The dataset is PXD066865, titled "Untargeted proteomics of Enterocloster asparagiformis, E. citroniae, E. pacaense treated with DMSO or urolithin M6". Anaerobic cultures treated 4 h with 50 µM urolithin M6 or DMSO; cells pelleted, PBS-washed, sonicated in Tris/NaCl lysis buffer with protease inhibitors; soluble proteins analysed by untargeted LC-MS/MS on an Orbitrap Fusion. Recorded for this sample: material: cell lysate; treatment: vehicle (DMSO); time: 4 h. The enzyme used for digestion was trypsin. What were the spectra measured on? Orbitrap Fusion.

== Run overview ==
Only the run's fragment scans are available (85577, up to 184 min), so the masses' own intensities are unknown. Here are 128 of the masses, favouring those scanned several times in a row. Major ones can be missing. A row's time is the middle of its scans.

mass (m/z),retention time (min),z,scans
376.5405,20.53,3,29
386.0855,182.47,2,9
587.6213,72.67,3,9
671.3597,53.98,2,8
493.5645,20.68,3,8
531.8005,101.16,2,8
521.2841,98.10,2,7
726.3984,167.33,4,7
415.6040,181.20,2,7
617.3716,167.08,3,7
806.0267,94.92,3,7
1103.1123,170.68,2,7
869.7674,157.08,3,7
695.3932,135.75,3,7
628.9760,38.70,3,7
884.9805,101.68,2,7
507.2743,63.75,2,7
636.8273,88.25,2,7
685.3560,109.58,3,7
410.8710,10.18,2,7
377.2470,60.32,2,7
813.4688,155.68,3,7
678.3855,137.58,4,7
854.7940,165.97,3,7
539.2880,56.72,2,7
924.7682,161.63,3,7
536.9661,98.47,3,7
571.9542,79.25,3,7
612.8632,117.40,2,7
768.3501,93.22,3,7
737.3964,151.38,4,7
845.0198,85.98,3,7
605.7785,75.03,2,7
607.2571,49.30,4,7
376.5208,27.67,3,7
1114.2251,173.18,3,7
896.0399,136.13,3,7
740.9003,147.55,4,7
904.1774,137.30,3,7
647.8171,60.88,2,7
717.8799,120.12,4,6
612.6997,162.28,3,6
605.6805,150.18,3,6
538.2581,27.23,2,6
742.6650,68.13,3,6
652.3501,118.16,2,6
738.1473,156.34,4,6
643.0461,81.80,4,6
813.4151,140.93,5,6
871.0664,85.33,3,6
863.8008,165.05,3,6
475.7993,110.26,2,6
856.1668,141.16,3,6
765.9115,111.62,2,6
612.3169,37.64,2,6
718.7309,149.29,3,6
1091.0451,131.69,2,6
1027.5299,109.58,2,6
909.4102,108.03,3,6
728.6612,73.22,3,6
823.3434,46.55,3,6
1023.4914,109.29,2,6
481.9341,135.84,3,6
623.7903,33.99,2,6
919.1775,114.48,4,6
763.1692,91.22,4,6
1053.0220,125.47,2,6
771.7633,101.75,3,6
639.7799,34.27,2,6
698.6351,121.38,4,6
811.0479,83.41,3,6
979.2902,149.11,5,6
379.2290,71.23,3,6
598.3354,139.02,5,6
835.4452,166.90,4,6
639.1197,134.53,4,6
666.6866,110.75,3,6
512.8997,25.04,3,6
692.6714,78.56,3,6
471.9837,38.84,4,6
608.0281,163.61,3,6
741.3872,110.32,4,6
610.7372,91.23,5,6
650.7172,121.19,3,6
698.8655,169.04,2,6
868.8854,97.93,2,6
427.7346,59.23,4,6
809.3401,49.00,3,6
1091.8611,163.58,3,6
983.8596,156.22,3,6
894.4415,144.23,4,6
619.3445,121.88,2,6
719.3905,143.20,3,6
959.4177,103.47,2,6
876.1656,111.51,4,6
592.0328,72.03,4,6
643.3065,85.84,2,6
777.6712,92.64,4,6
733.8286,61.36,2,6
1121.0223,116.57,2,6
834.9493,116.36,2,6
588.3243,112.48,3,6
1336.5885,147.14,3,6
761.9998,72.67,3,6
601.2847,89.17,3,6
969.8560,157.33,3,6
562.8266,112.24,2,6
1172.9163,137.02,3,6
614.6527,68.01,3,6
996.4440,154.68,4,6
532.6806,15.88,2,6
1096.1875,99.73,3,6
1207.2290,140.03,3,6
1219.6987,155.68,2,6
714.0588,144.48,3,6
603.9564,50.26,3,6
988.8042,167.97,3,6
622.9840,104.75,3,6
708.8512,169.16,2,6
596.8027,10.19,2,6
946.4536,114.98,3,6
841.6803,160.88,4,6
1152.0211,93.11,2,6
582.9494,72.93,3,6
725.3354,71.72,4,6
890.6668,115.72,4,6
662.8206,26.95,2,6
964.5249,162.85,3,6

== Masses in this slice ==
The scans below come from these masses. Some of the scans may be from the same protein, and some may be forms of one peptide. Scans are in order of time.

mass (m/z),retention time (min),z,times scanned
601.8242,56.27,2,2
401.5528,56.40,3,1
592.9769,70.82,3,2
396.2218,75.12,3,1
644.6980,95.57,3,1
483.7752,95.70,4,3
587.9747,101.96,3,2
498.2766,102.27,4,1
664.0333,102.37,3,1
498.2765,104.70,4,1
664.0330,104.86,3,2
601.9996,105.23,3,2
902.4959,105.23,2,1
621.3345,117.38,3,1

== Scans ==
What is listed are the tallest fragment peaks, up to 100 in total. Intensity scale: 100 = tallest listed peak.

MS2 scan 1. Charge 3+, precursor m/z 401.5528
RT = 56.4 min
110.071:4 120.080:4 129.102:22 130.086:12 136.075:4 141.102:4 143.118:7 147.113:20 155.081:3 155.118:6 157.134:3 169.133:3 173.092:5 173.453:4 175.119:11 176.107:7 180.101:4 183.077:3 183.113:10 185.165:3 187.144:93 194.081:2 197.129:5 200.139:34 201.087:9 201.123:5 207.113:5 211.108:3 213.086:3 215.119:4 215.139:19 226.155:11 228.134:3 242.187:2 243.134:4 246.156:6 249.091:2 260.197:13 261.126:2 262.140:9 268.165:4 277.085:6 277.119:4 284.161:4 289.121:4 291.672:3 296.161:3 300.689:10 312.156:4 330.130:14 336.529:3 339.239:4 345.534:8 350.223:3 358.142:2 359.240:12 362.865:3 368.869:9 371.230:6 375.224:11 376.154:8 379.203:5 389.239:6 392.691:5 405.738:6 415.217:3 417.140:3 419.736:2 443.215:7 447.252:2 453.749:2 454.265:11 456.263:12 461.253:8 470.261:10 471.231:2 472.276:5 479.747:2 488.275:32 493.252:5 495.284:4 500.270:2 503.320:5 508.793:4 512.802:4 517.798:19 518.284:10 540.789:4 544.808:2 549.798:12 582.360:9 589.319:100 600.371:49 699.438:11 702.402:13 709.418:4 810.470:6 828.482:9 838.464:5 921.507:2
ID: NIM(+15.99)EVPKLDK, near certain, 99%
Labelled peaks:
  147.113 y1 +K
  262.140 y2 +D
  375.224 y3 +L
  503.320 y4 +K
  600.371 y5 +P
  300.689 y5^2
  699.438 y6 +V
  350.223 y6^2
  828.482 y7 +E
  544.808 y9^2 +IM(+15.99)
  228.134 b2 +NI
  129.102 y1-18
  130.086 y1-17
  582.360 y5-18
  810.470 y7-18
  405.738 y7-18^2
  479.747 y8-17^2
  512.802 y9-64^2
  211.108 b2-17
  358.142 b3-17
  200.139 a2
  339.239 int. PKL
  376.154 int. M(+15.99)EV
  454.265 int. EVPK

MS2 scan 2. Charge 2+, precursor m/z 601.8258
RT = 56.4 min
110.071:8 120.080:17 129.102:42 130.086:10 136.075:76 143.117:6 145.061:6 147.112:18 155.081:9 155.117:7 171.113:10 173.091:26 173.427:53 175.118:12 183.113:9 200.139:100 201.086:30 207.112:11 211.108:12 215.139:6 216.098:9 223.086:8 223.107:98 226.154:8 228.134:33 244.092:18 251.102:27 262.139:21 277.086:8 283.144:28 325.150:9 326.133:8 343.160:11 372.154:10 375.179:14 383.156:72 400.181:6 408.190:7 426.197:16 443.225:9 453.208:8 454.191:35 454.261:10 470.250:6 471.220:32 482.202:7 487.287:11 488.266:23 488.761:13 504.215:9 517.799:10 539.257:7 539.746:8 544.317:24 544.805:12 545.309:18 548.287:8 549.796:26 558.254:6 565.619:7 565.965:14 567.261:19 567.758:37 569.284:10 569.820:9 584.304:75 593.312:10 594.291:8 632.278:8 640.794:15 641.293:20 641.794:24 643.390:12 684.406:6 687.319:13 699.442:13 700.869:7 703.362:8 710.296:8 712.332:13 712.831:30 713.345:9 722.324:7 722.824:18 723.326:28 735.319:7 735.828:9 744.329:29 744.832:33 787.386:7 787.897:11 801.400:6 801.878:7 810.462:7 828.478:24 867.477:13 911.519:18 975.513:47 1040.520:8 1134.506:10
The same neutral mass as scan 1, at another charge and at about the same time. Shared peaks include that scan's b2, y1, y2, y6, y7 and y9^2.
ID: NIM(+15.99)EVPKLDK, near certain, 99%
Labelled peaks:
  147.112 y1 +K
  262.139 y2 +D
  699.442 y6
  828.478 y7 +E
  975.513 y8 +M(+15.99)
  488.266 y8^2
  544.805 y9^2 +I
  228.134 b2 +NI
  504.215 b4 +M(+15.99)E
  129.102 y1-18
  130.086 y1-17
  810.462 y7-18
  911.519 y8-64
  211.108 b2-17
  200.139 a2
  593.312 prec-17^2

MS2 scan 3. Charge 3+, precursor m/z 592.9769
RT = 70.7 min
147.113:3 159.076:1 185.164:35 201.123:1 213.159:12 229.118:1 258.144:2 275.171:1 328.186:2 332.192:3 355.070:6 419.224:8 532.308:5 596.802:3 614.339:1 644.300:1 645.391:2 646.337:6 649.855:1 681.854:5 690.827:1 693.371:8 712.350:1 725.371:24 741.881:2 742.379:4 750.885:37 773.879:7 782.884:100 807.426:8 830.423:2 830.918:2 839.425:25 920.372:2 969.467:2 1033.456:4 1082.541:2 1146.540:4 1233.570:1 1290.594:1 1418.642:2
ID: VLDSAVRDM(+15.99)EIISGQK, near certain, 99%
Labelled peaks:
  147.113 y1 +K
  275.171 y2 +Q
  332.192 y3 +G
  419.224 y4 +S
  532.308 y5 +I
  645.391 y6 +I
  596.802 y10^2
  646.337 y11^2 +V
  681.854 y12^2 +A
  725.371 y13^2 +S
  782.884 y14^2 +D
  839.425 y15^2 +L
  213.159 b2 +VL
  328.186 b3 +D
  258.144 y2-17
  614.339 y11-64^2
  649.855 y12-64^2
  693.371 y13-64^2
  750.885 y14-64^2
  773.879 y14-18^2
  807.426 y15-64^2
  830.423 y15-18^2
  830.918 y15-17^2
  185.164 a2
  159.076 int. SA
  201.123 int. IS
  229.118 int. LD

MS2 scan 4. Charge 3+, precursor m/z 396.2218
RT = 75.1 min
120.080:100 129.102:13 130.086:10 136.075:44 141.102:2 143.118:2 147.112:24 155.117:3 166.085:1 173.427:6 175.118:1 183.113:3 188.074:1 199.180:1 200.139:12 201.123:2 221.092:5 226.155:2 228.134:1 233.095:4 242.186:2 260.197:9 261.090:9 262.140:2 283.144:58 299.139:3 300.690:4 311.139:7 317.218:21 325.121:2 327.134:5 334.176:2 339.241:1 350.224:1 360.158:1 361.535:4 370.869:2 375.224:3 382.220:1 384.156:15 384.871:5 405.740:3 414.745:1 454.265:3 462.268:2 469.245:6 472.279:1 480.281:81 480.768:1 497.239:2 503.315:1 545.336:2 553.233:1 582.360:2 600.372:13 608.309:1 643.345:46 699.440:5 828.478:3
Against scan 1, this peptide measures about 15.99 Da lighter. Shared peaks include that scan's y2, y3, y4, y5, y5^2, y6, y6^2 and y7.
ID: NIMEVPKLDK, near certain, 99%
Labelled peaks:
  147.112 y1 +K
  262.140 y2 +D
  375.224 y3 +L
  503.315 y4 +K
  600.372 y5 +P
  300.690 y5^2
  699.440 y6 +V
  350.224 y6^2
  828.478 y7 +E
  414.745 y7^2
  228.134 b2 +NI
  129.102 y1-18
  130.086 y1-17
  582.360 y5-18
  405.740 y7-18^2
  200.139 a2

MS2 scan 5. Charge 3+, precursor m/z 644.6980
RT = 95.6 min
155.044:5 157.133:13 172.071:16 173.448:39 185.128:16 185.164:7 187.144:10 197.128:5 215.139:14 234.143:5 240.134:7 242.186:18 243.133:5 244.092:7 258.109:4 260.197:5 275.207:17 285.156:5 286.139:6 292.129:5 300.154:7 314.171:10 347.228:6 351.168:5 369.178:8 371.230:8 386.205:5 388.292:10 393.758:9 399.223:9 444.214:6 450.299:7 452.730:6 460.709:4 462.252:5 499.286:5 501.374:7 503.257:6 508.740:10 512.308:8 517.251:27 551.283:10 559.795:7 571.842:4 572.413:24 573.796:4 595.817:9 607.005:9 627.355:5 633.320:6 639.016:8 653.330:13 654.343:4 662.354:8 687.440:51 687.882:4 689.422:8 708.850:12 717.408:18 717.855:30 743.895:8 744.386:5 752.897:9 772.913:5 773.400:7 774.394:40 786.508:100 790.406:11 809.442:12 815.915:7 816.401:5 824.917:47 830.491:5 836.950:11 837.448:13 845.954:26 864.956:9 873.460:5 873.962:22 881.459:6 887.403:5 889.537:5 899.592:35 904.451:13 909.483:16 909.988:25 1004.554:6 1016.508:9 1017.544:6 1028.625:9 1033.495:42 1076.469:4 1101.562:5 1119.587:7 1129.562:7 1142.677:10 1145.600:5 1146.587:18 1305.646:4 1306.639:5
ID: LKEQYQNEIVDALIKK, near certain, 99%
Labelled peaks:
  275.207 y2 +KK
  388.292 y3 +I
  501.374 y4 +L
  572.413 y5 +A
  687.440 y6 +D
  786.508 y7 +V
  393.758 y7^2
  899.592 y8 +I
  450.299 y8^2
  1028.625 y9 +E
  1142.677 y10 +N
  571.842 y10^2
  717.408 y12^2 +YQ
  845.954 y14^2 +EQ
  607.005 y15^3 +K
  242.186 b2 +LK
  371.230 b3 +E
  499.286 b4 +Q
  662.354 b5 +Y
  790.406 b6 +Q
  904.451 b7 +N
  452.730 b7^2
  1033.495 b8 +E
  517.251 b8^2
  1146.587 b9 +I
  573.796 b9^2
  627.355 y11-17^2
  836.950 y14-18^2
  837.448 y14-17^2
  444.214 b7-17^2
  508.740 b8-17^2
  1129.562 b9-17
  639.016 prec-17^3
  157.133 int. AL-28
  185.128 int. AL
  215.139 int. EI-28
  243.133 int. EI
  244.092 int. NE
  258.109 int. EQ
  286.139 int. VDA
  292.129 int. QY
  300.154 int. DAL
  386.205 int. KEQ
  399.223 int. IVDA

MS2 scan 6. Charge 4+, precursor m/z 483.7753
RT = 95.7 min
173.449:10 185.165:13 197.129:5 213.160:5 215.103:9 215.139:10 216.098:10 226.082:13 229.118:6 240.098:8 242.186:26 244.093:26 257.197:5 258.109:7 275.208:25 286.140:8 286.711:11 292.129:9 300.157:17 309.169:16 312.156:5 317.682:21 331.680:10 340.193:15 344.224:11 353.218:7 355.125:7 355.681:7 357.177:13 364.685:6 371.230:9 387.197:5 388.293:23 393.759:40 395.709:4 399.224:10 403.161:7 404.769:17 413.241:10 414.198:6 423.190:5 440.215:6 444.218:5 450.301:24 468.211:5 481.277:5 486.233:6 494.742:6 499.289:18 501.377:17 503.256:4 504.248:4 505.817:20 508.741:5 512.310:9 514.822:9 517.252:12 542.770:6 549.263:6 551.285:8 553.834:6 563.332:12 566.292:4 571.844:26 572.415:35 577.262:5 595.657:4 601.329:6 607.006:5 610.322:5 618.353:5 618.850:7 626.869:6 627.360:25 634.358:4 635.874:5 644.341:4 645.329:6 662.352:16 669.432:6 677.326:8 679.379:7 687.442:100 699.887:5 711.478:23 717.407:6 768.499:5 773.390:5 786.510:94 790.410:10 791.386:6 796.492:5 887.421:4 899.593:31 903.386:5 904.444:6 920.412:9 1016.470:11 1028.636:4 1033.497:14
The same neutral mass as scan 5, at another charge and at about the same time. Shared peaks include scan 5's y7, y7^2, y8, y8^2, y9, y10^2, y12^2 and y15^3.
ID: LKEQYQNEIVDALIKK, near certain, 99%
Labelled peaks:
  275.208 y2 +KK
  388.293 y3 +I
  501.377 y4 +L
  572.415 y5 +A
  286.711 y5^2
  687.442 y6 +D
  344.224 y6^2
  786.510 y7 +V
  393.759 y7^2
  899.593 y8 +I
  450.301 y8^2
  1028.636 y9 +E
  514.822 y9^2
  571.844 y10^2 +N
  635.874 y11^2 +Q
  717.407 y12^2 +Y
  607.006 y15^3 +KEQ
  242.186 b2 +LK
  371.230 b3 +E
  499.289 b4 +Q
  662.352 b5 +Y
  331.680 b5^2
  790.410 b6 +Q
  395.709 b6^2
  1033.497 b8 +NE
  517.252 b8^2
  257.197 y2-18
  669.432 y6-18
  768.499 y7-18
  505.817 y9-18^2
  563.332 y10-17^2
  626.869 y11-18^2
  627.360 y11-17^2
  353.218 b3-18
  481.277 b4-18
  644.341 b5-18
  645.329 b5-17
  773.390 b6-17
  387.197 b6-17^2
  887.421 b7-17
  444.218 b7-17^2
  1016.470 b8-17
  508.741 b8-17^2
  634.358 a5
  185.165 int. IV-28
  213.160 int. IV
  215.103 int. VD
  216.098 int. NE-28
  226.082 int. NE-18
  240.098 int. EQ-18
  244.093 int. NE
  258.109 int. EQ
  286.140 int. VDA
  292.129 int. QY
  300.157 int. DAL
  357.177 int. NEI
  399.224 int. IVDA
  413.241 int. DALI

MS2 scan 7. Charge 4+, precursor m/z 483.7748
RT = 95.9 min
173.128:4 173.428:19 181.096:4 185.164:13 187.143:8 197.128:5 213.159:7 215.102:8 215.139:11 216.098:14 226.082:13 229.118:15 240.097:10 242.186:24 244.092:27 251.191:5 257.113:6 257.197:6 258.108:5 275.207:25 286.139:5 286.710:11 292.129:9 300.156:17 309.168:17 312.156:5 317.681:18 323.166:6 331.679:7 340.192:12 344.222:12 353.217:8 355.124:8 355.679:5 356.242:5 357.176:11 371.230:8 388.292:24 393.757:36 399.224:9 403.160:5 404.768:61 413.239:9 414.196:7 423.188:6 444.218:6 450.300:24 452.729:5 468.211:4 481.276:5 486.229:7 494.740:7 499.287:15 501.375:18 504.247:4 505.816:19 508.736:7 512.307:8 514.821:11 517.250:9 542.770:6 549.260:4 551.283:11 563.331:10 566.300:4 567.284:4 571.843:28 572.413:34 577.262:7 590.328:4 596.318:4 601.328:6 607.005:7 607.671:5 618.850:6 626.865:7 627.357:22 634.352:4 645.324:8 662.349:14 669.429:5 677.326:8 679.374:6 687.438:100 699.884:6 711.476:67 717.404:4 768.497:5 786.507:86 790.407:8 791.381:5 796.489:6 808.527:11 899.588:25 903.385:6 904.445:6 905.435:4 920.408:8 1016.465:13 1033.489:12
Same precursor as scan 6 and at about the same time. The peaks in common include that scan's y7, y7^2, y8, y8^2, y9^2, y10^2, y12^2 and y15^3.
ID: LKEQYQNEIVDALIKK, near certain, 99%
Labelled peaks:
  275.207 y2 +KK
  388.292 y3 +I
  501.375 y4 +L
  251.191 y4^2
  572.413 y5 +A
  286.710 y5^2
  687.438 y6 +D
  344.222 y6^2
  786.507 y7 +V
  393.757 y7^2
  899.588 y8 +I
  450.300 y8^2
  514.821 y9^2 +E
  571.843 y10^2 +N
  717.404 y12^2 +YQ
  607.005 y15^3 +KEQ
  242.186 b2 +LK
  371.230 b3 +E
  499.287 b4 +Q
  662.349 b5 +Y
  331.679 b5^2
  790.407 b6 +Q
  904.445 b7 +N
  452.729 b7^2
  1033.489 b8 +E
  517.250 b8^2
  257.197 y2-18
  669.429 y6-18
  768.497 y7-18
  505.816 y9-18^2
  563.331 y10-17^2
  626.865 y11-18^2
  627.357 y11-17^2
  353.217 b3-18
  481.276 b4-18
  645.324 b5-17
  323.166 b5-17^2
  444.218 b7-17^2
  1016.465 b8-17
  508.736 b8-17^2
  634.352 a5
  185.164 int. IV-28
  213.159 int. IV
  215.102 int. VD
  216.098 int. NE-28
  226.082 int. NE-18
  240.097 int. EQ-18
  244.092 int. NE
  258.108 int. EQ
  286.139 int. VDA
  292.129 int. QY
  300.156 int. DAL
  357.176 int. NEI
  399.224 int. IVDA
  413.239 int. DALI

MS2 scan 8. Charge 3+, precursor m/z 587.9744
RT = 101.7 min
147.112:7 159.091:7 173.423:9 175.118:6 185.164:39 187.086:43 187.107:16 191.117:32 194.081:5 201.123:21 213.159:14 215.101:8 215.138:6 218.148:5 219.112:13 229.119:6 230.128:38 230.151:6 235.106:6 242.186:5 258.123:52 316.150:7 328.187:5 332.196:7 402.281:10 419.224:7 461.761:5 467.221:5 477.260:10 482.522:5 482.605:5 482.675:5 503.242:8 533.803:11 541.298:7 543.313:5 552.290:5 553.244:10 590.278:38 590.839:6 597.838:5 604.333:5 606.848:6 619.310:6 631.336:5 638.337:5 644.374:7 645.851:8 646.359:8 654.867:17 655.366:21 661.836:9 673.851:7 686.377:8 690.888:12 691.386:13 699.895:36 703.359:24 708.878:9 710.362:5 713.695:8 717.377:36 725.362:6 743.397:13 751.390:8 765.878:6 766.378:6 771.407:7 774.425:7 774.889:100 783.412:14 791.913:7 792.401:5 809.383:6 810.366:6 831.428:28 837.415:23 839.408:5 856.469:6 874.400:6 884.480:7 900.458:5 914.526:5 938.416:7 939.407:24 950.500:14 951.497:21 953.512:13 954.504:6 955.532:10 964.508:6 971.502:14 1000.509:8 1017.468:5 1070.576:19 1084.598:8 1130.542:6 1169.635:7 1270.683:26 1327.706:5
ID: VLDSAVRDMEIISGQK isolated at M+1, very likely, 90%
Labelled peaks:
  147.112 y1 +K
  332.196 y3 +GQ
  419.224 y4 +S
  774.425 y7 +EII
  638.337 y11^2
  673.851 y12^2 +A
  717.377 y13^2 +S
  774.889 y14^2 +D
  831.428 y15^2 +L
  213.159 b2 +VL
  328.187 b3 +D
  765.878 y14-18^2
  766.378 y14-17^2
  185.164 a2
  316.150 int. LDS

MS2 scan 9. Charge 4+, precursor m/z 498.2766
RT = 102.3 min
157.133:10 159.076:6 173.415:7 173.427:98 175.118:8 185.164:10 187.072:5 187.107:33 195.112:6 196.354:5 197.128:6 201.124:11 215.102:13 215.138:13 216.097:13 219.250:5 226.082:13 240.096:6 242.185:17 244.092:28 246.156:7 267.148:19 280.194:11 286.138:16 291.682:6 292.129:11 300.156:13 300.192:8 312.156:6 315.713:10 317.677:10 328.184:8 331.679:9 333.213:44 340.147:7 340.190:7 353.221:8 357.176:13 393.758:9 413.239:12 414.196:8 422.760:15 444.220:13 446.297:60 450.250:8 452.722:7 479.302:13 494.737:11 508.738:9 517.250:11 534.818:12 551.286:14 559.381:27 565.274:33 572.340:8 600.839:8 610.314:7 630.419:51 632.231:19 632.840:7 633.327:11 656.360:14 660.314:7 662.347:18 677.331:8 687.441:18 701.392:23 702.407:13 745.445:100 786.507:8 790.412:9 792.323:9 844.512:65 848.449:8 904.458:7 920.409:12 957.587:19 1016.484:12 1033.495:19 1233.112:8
Against scan 5, the neutral mass is about 58.01 Da heavier. Shared peaks include that scan's b2, b5, b6, b7, b8 and b8^2. Shifted by that mass: that scan's y2 to 333.213, y3 to 446.297, y4 to 559.381, y5 to 630.419, y6 to 745.445.
ID: LKEQYQNEIVDALIK(+58.01)K, toss-up, 60%; alternatively LKEQYQNEIVDALIKK(+58.01), long shot, 15%; alternatively none of these, long shot, 25%
Labelled peaks (best match):
  333.213 y2 +K(+58.01)K
  446.297 y3 +I
  559.381 y4 +L
  280.194 y4^2
  630.419 y5 +A
  315.713 y5^2
  745.445 y6 +D
  844.512 y7 +V
  422.760 y7^2
  479.302 y8^2 +I
  600.839 y10^2 +NE
  242.185 b2 +LK
  662.347 b5 +EQY
  331.679 b5^2
  790.412 b6 +Q
  904.458 b7 +N
  1033.495 b8 +E
  517.250 b8^2
  215.138 y3-17^2
  534.818 y9-18^2
  656.360 y11-17^2
  353.221 b3-18
  444.220 b7-17^2
  508.738 b8-17^2
  565.274 b9-17^2
  159.076 int. DA-28
  187.072 int. DA
  187.107 int. VD-28
  215.102 int. VD
  216.097 int. NE-28
  226.082 int. NE-18
  244.092 int. NE
  286.138 int. VDA
  292.129 int. QY
  300.156 int. DAL
  300.192 int. IK(+58.01)
  328.184 int. IVD
  357.176 int. NEI
  413.239 int. DALI

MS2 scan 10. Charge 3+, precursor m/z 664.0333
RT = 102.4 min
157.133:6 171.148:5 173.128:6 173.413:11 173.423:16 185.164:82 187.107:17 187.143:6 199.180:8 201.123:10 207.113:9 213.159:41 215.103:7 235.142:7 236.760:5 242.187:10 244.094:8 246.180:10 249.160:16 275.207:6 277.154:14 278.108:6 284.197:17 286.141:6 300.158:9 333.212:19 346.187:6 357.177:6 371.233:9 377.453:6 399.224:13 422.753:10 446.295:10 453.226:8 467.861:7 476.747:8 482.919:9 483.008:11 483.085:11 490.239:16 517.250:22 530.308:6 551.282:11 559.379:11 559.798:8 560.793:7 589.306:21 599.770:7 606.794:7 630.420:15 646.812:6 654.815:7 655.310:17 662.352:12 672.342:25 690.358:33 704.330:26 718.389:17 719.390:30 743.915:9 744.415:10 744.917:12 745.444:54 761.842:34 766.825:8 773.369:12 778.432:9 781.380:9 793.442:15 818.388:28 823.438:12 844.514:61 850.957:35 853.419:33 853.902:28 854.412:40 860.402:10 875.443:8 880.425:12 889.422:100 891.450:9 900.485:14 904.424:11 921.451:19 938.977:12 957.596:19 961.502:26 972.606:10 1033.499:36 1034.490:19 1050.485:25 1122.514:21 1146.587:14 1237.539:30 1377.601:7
ID: LKEQYQNEIVDALIKK(+58.01), toss-up, 50%; alternatively LKEQYQNEIVDALIK(+58.01)K, long shot, 25%; alternatively none of these, long shot, 25%
Labelled peaks (best match):
  333.212 y2 +KK(+58.01)
  446.295 y3 +I
  559.379 y4 +L
  630.420 y5 +A
  745.444 y6 +D
  844.514 y7 +V
  422.753 y7^2
  957.596 y8 +I
  242.187 b2 +LK
  371.233 b3 +E
  662.352 b5 +QY
  1033.499 b8 +QNE
  517.250 b8^2
  1146.587 b9 +I
  187.107 y1-18
  773.369 b6-17

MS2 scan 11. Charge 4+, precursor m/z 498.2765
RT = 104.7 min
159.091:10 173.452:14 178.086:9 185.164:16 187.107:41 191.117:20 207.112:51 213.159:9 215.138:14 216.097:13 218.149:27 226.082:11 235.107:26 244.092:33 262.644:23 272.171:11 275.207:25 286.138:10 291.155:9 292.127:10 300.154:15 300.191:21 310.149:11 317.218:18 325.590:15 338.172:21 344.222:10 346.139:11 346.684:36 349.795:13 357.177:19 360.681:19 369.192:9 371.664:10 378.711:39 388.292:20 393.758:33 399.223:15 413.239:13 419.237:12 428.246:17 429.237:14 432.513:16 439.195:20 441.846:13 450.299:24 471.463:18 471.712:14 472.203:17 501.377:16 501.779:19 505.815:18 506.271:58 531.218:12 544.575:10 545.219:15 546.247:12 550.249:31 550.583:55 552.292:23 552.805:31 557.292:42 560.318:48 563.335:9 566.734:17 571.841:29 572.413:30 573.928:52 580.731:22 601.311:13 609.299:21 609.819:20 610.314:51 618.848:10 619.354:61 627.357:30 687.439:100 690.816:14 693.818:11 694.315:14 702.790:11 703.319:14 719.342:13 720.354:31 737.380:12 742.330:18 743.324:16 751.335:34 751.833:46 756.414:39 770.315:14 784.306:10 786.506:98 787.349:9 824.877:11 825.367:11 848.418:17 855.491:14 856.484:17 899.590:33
Compared with scan 5, this peptide measures about 58.00 Da heavier. The peaks in common include scan 5's y4, y5, y6, y7, y7^2, y8, y8^2 and y10^2. Moved by the same mass: scan 5's b2 to 300.191, b3 to 429.237, b4 to 557.292, b5 to 720.354, b6 to 848.418.
ID: LK(+58.01)EQYQNEIVDALIKK, likely, 75%; alternatively none of these, long shot, 25%
Labelled peaks:
  275.207 y2 +KK
  388.292 y3 +I
  501.377 y4 +L
  572.413 y5 +A
  687.439 y6 +D
  344.222 y6^2
  786.506 y7 +V
  393.758 y7^2
  899.590 y8 +I
  450.299 y8^2
  571.841 y10^2 +NE
  300.191 b2 +LK(+58.01)
  429.237 b3 +E
  557.292 b4 +Q
  720.354 b5 +Y
  360.681 b5^2
  848.418 b6 +Q
  546.247 b8^2 +NE
  505.815 y9-18^2
  563.335 y10-17^2
  627.357 y11-17^2
  286.138 int. VDA
  300.154 int. DAL
  357.177 int. NEI
  399.223 int. IVDA
  413.239 int. DALI

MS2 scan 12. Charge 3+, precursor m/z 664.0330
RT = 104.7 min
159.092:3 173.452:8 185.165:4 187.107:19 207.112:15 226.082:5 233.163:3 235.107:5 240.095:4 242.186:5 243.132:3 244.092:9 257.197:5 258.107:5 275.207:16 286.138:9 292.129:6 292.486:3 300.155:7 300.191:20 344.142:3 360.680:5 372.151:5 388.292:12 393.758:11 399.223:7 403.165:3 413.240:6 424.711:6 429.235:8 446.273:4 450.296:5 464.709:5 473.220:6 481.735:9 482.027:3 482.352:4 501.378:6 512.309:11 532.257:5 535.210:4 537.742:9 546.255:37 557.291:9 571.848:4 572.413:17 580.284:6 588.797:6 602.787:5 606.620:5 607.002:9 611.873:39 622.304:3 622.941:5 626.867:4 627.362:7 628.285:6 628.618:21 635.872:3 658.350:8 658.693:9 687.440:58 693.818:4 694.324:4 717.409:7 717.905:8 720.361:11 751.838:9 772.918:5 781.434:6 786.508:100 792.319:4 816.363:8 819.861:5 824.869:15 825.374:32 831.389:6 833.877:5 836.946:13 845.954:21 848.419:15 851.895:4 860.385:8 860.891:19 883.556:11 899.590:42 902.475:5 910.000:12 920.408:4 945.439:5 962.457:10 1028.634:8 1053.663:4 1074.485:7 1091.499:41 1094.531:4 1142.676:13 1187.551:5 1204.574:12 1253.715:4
Against scan 5, the neutral mass is about 58.01 Da heavier. The peaks in common include scan 5's y7^2, y8, y8^2, y9, y10, y10^2, y12^2 and y14^2. Moved by the same mass: that scan's b2 to 300.191, b3 to 429.235, b4 to 557.291, b5 to 720.361, b6 to 848.419.
ID: LK(+58.01)EQYQNEIVDALIKK, toss-up, 60%; alternatively none of these, toss-up, 40%
Labelled peaks:
  275.207 y2 +KK
  388.292 y3 +I
  501.378 y4 +L
  572.413 y5 +A
  687.440 y6 +D
  786.508 y7 +V
  393.758 y7^2
  899.590 y8 +I
  450.296 y8^2
  1028.634 y9 +E
  1142.676 y10 +N
  571.848 y10^2
  635.872 y11^2 +Q
  717.409 y12^2 +Y
  781.434 y13^2 +Q
  845.954 y14^2 +E
  300.191 b2 +LK(+58.01)
  429.235 b3 +E
  557.291 b4 +Q
  720.361 b5 +Y
  360.680 b5^2
  848.419 b6 +Q
  424.711 b6^2
  962.457 b7 +N
  481.735 b7^2
  1091.499 b8 +E
  546.255 b8^2
  1204.574 b9 +I
  257.197 y2-18
  1253.715 y11-17
  626.867 y11-18^2
  627.362 y11-17^2
  772.918 y13-17^2
  836.946 y14-18^2
  831.389 b6-17
  945.439 b7-17
  473.220 b7-17^2
  1074.485 b8-17
  537.742 b8-17^2
  1187.551 b9-17
  658.350 prec-17^3
  226.082 int. NE-18
  242.186 int. IK
  243.132 int. EI
  244.092 int. NE
  258.107 int. EQ
  286.138 int. VDA
  292.129 int. QY
  300.155 int. DAL
  372.151 int. QNE
  399.223 int. IVDA
  413.240 int. DALI
  717.905 y12^2 iso1

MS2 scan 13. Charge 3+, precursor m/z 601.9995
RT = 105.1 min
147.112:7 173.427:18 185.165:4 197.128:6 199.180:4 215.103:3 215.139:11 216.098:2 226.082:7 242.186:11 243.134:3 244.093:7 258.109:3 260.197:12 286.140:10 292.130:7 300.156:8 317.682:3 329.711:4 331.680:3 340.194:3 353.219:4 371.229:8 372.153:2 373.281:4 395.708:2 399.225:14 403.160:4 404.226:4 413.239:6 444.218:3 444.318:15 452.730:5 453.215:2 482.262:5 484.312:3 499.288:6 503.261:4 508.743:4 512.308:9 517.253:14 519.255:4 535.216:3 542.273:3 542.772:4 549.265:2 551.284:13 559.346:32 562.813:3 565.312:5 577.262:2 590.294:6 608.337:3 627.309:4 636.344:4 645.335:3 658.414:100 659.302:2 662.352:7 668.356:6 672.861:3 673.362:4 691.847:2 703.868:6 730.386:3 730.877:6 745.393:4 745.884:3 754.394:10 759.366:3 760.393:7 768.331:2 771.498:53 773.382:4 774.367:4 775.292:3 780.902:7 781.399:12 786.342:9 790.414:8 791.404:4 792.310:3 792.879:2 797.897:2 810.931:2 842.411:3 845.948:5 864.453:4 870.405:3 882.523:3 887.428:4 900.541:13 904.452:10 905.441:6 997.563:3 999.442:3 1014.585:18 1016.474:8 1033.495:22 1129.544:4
Compared with scan 7, the neutral mass is about 128.09 Da lighter. The peaks in common include scan 7's b4, b5, b5^2, b6, b7, b7^2, b8 and b8^2. Shifted by that mass: scan 7's y2 to 147.112 (y1 here), y3 to 260.197 (y2 here), y4 to 373.281 (y3 here), y5 to 444.318 (y4 here), y6 to 559.346 (y5 here).
ID: LKEQYQNEIVDALIK, near certain, 99%
Labelled peaks:
  147.112 y1 +K
  260.197 y2 +I
  373.281 y3 +L
  444.318 y4 +A
  559.346 y5 +D
  658.414 y6 +V
  329.711 y6^2
  771.498 y7 +I
  900.541 y8 +E
  1014.585 y9 +N
  845.948 y14^2
  242.186 b2 +LK
  371.229 b3 +E
  499.288 b4 +Q
  662.352 b5 +Y
  331.680 b5^2
  790.414 b6 +Q
  395.708 b6^2
  904.452 b7 +N
  452.730 b7^2
  1033.495 b8 +E
  517.253 b8^2
  882.523 y8-18
  997.563 y9-17
  353.219 b3-18
  482.262 b4-17
  773.382 b6-17
  887.428 b7-17
  444.218 b7-17^2
  1016.474 b8-17
  508.743 b8-17^2
  1129.544 b9-17
  215.103 int. VD
  215.139 int. EI-28
  216.098 int. NE-28
  226.082 int. NE-18
  243.134 int. EI
  244.093 int. NE
  258.109 int. EQ
  286.140 int. VDA
  292.130 int. QY
  300.156 int. DAL
  372.153 int. QNE
  399.225 int. IVDA
  413.239 int. DALI
  535.216 int. YQNE
  549.265 int. KEQY

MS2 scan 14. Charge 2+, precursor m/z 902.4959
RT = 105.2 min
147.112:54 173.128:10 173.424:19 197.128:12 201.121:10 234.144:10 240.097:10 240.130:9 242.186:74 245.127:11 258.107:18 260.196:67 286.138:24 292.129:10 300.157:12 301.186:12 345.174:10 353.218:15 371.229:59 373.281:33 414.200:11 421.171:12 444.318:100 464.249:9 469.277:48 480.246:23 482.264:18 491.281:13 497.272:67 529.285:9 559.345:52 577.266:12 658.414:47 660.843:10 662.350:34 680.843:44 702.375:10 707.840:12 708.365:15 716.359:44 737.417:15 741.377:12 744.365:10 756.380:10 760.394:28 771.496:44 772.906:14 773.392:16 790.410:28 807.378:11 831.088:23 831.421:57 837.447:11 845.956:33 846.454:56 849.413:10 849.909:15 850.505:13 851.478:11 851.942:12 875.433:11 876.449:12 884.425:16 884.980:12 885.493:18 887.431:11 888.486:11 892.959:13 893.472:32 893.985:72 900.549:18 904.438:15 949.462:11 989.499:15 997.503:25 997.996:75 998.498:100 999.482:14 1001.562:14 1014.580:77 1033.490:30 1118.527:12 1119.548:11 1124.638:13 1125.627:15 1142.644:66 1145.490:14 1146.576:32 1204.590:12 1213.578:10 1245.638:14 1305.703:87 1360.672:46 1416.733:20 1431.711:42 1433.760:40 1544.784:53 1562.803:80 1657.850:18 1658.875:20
The same neutral mass as scan 13, in a different charge state and at about the same time. Recurring here: that scan's y3, y4, y5, y6, y7, y8, y9 and y14^2.
ID: LKEQYQNEIVDALIK, near certain, 99%
Labelled peaks:
  147.112 y1 +K
  260.196 y2 +I
  373.281 y3 +L
  444.318 y4 +A
  559.345 y5 +D
  658.414 y6 +V
  771.496 y7 +I
  900.549 y8 +E
  1014.580 y9 +N
  1142.644 y10 +Q
  1305.703 y11 +Y
  1433.760 y12 +Q
  1562.803 y13 +E
  845.956 y14^2 +K
  242.186 b2 +LK
  371.229 b3 +E
  662.350 b5 +QY
  790.410 b6 +Q
  1033.490 b8 +NE
  1146.576 b9 +I
  1245.638 b10 +V
  1360.672 b11 +D
  680.843 b11^2
  1431.711 b12 +A
  716.359 b12^2
  1544.784 b13 +L
  772.906 b13^2
  1124.638 y10-18
  1416.733 y12-17
  837.447 y14-17^2
  353.218 b3-18
  482.264 b4-17
  887.431 b7-17
  707.840 b12-17^2
  893.985 prec-17^2
  240.097 int. EQ-18
  258.107 int. EQ
  286.138 int. VDA
  292.129 int. QY
  300.157 int. DAL
  421.171 int. EQY
  846.454 y14^2 iso1

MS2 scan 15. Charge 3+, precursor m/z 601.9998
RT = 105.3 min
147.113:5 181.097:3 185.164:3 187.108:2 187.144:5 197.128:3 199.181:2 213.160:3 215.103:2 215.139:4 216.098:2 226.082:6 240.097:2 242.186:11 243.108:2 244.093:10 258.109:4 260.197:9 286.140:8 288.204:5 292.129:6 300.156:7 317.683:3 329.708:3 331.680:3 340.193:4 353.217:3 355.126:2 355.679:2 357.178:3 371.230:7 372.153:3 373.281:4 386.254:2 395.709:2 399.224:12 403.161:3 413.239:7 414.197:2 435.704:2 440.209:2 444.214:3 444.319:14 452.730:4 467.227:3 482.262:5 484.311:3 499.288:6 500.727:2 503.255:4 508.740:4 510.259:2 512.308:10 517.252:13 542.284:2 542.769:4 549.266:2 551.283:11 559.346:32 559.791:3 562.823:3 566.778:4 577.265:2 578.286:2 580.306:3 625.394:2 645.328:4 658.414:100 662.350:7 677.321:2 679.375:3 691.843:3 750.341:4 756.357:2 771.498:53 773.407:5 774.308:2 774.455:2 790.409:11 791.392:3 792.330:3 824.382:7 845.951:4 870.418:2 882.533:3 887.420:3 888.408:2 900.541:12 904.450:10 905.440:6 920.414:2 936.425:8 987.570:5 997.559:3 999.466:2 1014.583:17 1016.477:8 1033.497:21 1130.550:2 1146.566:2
The same neutral mass as scan 14, at another charge and at about the same time. Shared peaks include that scan's y3, y4, y5, y6, y7, y8, y9 and y14^2.
ID: LKEQYQNEIVDALIK, near certain, 99%
Labelled peaks:
  147.113 y1 +K
  260.197 y2 +I
  373.281 y3 +L
  187.144 y3^2
  444.319 y4 +A
  559.346 y5 +D
  658.414 y6 +V
  329.708 y6^2
  771.498 y7 +I
  386.254 y7^2
  900.541 y8 +E
  1014.583 y9 +N
  845.951 y14^2
  242.186 b2 +LK
  371.230 b3 +E
  499.288 b4 +Q
  662.350 b5 +Y
  331.680 b5^2
  790.409 b6 +Q
  395.709 b6^2
  904.450 b7 +N
  452.730 b7^2
  1033.497 b8 +E
  517.252 b8^2
  882.533 y8-18
  997.559 y9-17
  562.823 y10-18^2
  353.217 b3-18
  482.262 b4-17
  645.328 b5-17
  887.420 b7-17
  444.214 b7-17^2
  1016.477 b8-17
  508.740 b8-17^2
  185.164 int. IV-28
  187.108 int. VD-28
  213.160 int. IV
  215.103 int. VD
  216.098 int. NE-28
  226.082 int. NE-18
  240.097 int. EQ-18
  243.108 int. QN
  244.093 int. NE
  258.109 int. EQ
  286.140 int. VDA
  292.129 int. QY
  300.156 int. DAL
  357.178 int. NEI
  372.153 int. QNE
  399.224 int. IVDA
  413.239 int. DALI
  549.266 int. KEQY

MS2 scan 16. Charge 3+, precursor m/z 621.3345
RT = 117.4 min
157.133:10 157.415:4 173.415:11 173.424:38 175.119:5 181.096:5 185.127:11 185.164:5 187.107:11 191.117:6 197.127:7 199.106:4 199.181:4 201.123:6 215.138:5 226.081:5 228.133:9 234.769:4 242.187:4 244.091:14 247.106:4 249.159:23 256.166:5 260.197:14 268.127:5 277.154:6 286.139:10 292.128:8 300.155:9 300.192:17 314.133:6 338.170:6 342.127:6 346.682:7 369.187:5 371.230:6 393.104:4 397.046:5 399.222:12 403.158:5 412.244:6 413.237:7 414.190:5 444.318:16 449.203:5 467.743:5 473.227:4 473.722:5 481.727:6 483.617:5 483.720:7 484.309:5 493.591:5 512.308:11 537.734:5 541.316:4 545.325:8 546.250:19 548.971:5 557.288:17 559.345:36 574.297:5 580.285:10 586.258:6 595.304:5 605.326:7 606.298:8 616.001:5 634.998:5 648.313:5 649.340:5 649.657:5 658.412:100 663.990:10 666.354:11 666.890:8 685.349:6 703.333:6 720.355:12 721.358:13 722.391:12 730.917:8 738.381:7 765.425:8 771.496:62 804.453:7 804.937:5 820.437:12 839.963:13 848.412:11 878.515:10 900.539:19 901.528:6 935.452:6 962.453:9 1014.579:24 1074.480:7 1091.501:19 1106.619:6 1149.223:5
Compared with scan 15, this peptide measures about 58.00 Da heavier. Recurring here: scan 15's y2, y4, y5, y6, y7, y8 and y9. Shifted by that mass: that scan's b2 to 300.192, b4 to 557.288, b5 to 720.355, b6 to 848.412, b7 to 962.453.
ID: LK(+58.01)EQYQNEIVDALIK, likely, 70%; alternatively none of these, long shot, 30%
Labelled peaks:
  260.197 y2 +IK
  444.318 y4 +AL
  559.345 y5 +D
  658.412 y6 +V
  771.496 y7 +I
  900.539 y8 +E
  1014.579 y9 +N
  300.192 b2 +LK(+58.01)
  557.288 b4 +EQ
  720.355 b5 +Y
  848.412 b6 +Q
  962.453 b7 +N
  481.727 b7^2
  1091.501 b8 +E
  546.250 b8^2
  242.187 y2-18
  703.333 b5-17
  1074.480 b8-17
  537.734 b8-17^2
  157.133 int. AL-28
  185.127 int. AL
  226.081 int. NE-18
  244.091 int. NE
  286.139 int. VDA
  292.128 int. QY
  300.155 int. DAL
  399.222 int. IVDA
  413.237 int. DALI

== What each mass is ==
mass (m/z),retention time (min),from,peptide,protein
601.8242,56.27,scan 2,NIM(+15.99)EVPKLDK,rplE
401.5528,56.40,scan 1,NIM(+15.99)EVPKLDK,rplE
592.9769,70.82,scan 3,VLDSAVRDM(+15.99)EIISGQK,rplE
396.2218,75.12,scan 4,NIMEVPKLDK,rplE
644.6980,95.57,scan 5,LKEQYQNEIVDALIKK,rplE
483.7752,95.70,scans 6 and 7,LKEQYQNEIVDALIKK,rplE
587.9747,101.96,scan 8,VLDSAVRDMEIISGQK isolated at M+1,rplE
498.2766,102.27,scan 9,LKEQYQNEIVDALIK(+58.01)K (uncertain),"rplE, if the peptide is right"
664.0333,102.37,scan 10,LKEQYQNEIVDALIKK(+58.01) (only a guess),"rplE, if the peptide is right"
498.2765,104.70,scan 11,LK(+58.01)EQYQNEIVDALIKK (uncertain),"rplE, if the peptide is right"
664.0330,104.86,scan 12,LK(+58.01)EQYQNEIVDALIKK (uncertain),"rplE, if the peptide is right"
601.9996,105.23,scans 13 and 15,LKEQYQNEIVDALIK,rplE
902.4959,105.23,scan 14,LKEQYQNEIVDALIK,rplE
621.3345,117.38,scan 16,LK(+58.01)EQYQNEIVDALIK (uncertain),"rplE, if the peptide is right"

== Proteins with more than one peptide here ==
- Scans 1, 2, 3, 4, 5, 6, 7, 8, 13, 14 and 15: 4 peptides of Large ribosomal subunit protein uL5 (rplE, C0CVH4, [Clostridium] asparagiforme). These scans cover residues 4-19, 24-33 and 49-64 of its 179 residues. Scans 9, 10, 11, 12 and 16 may belong here too.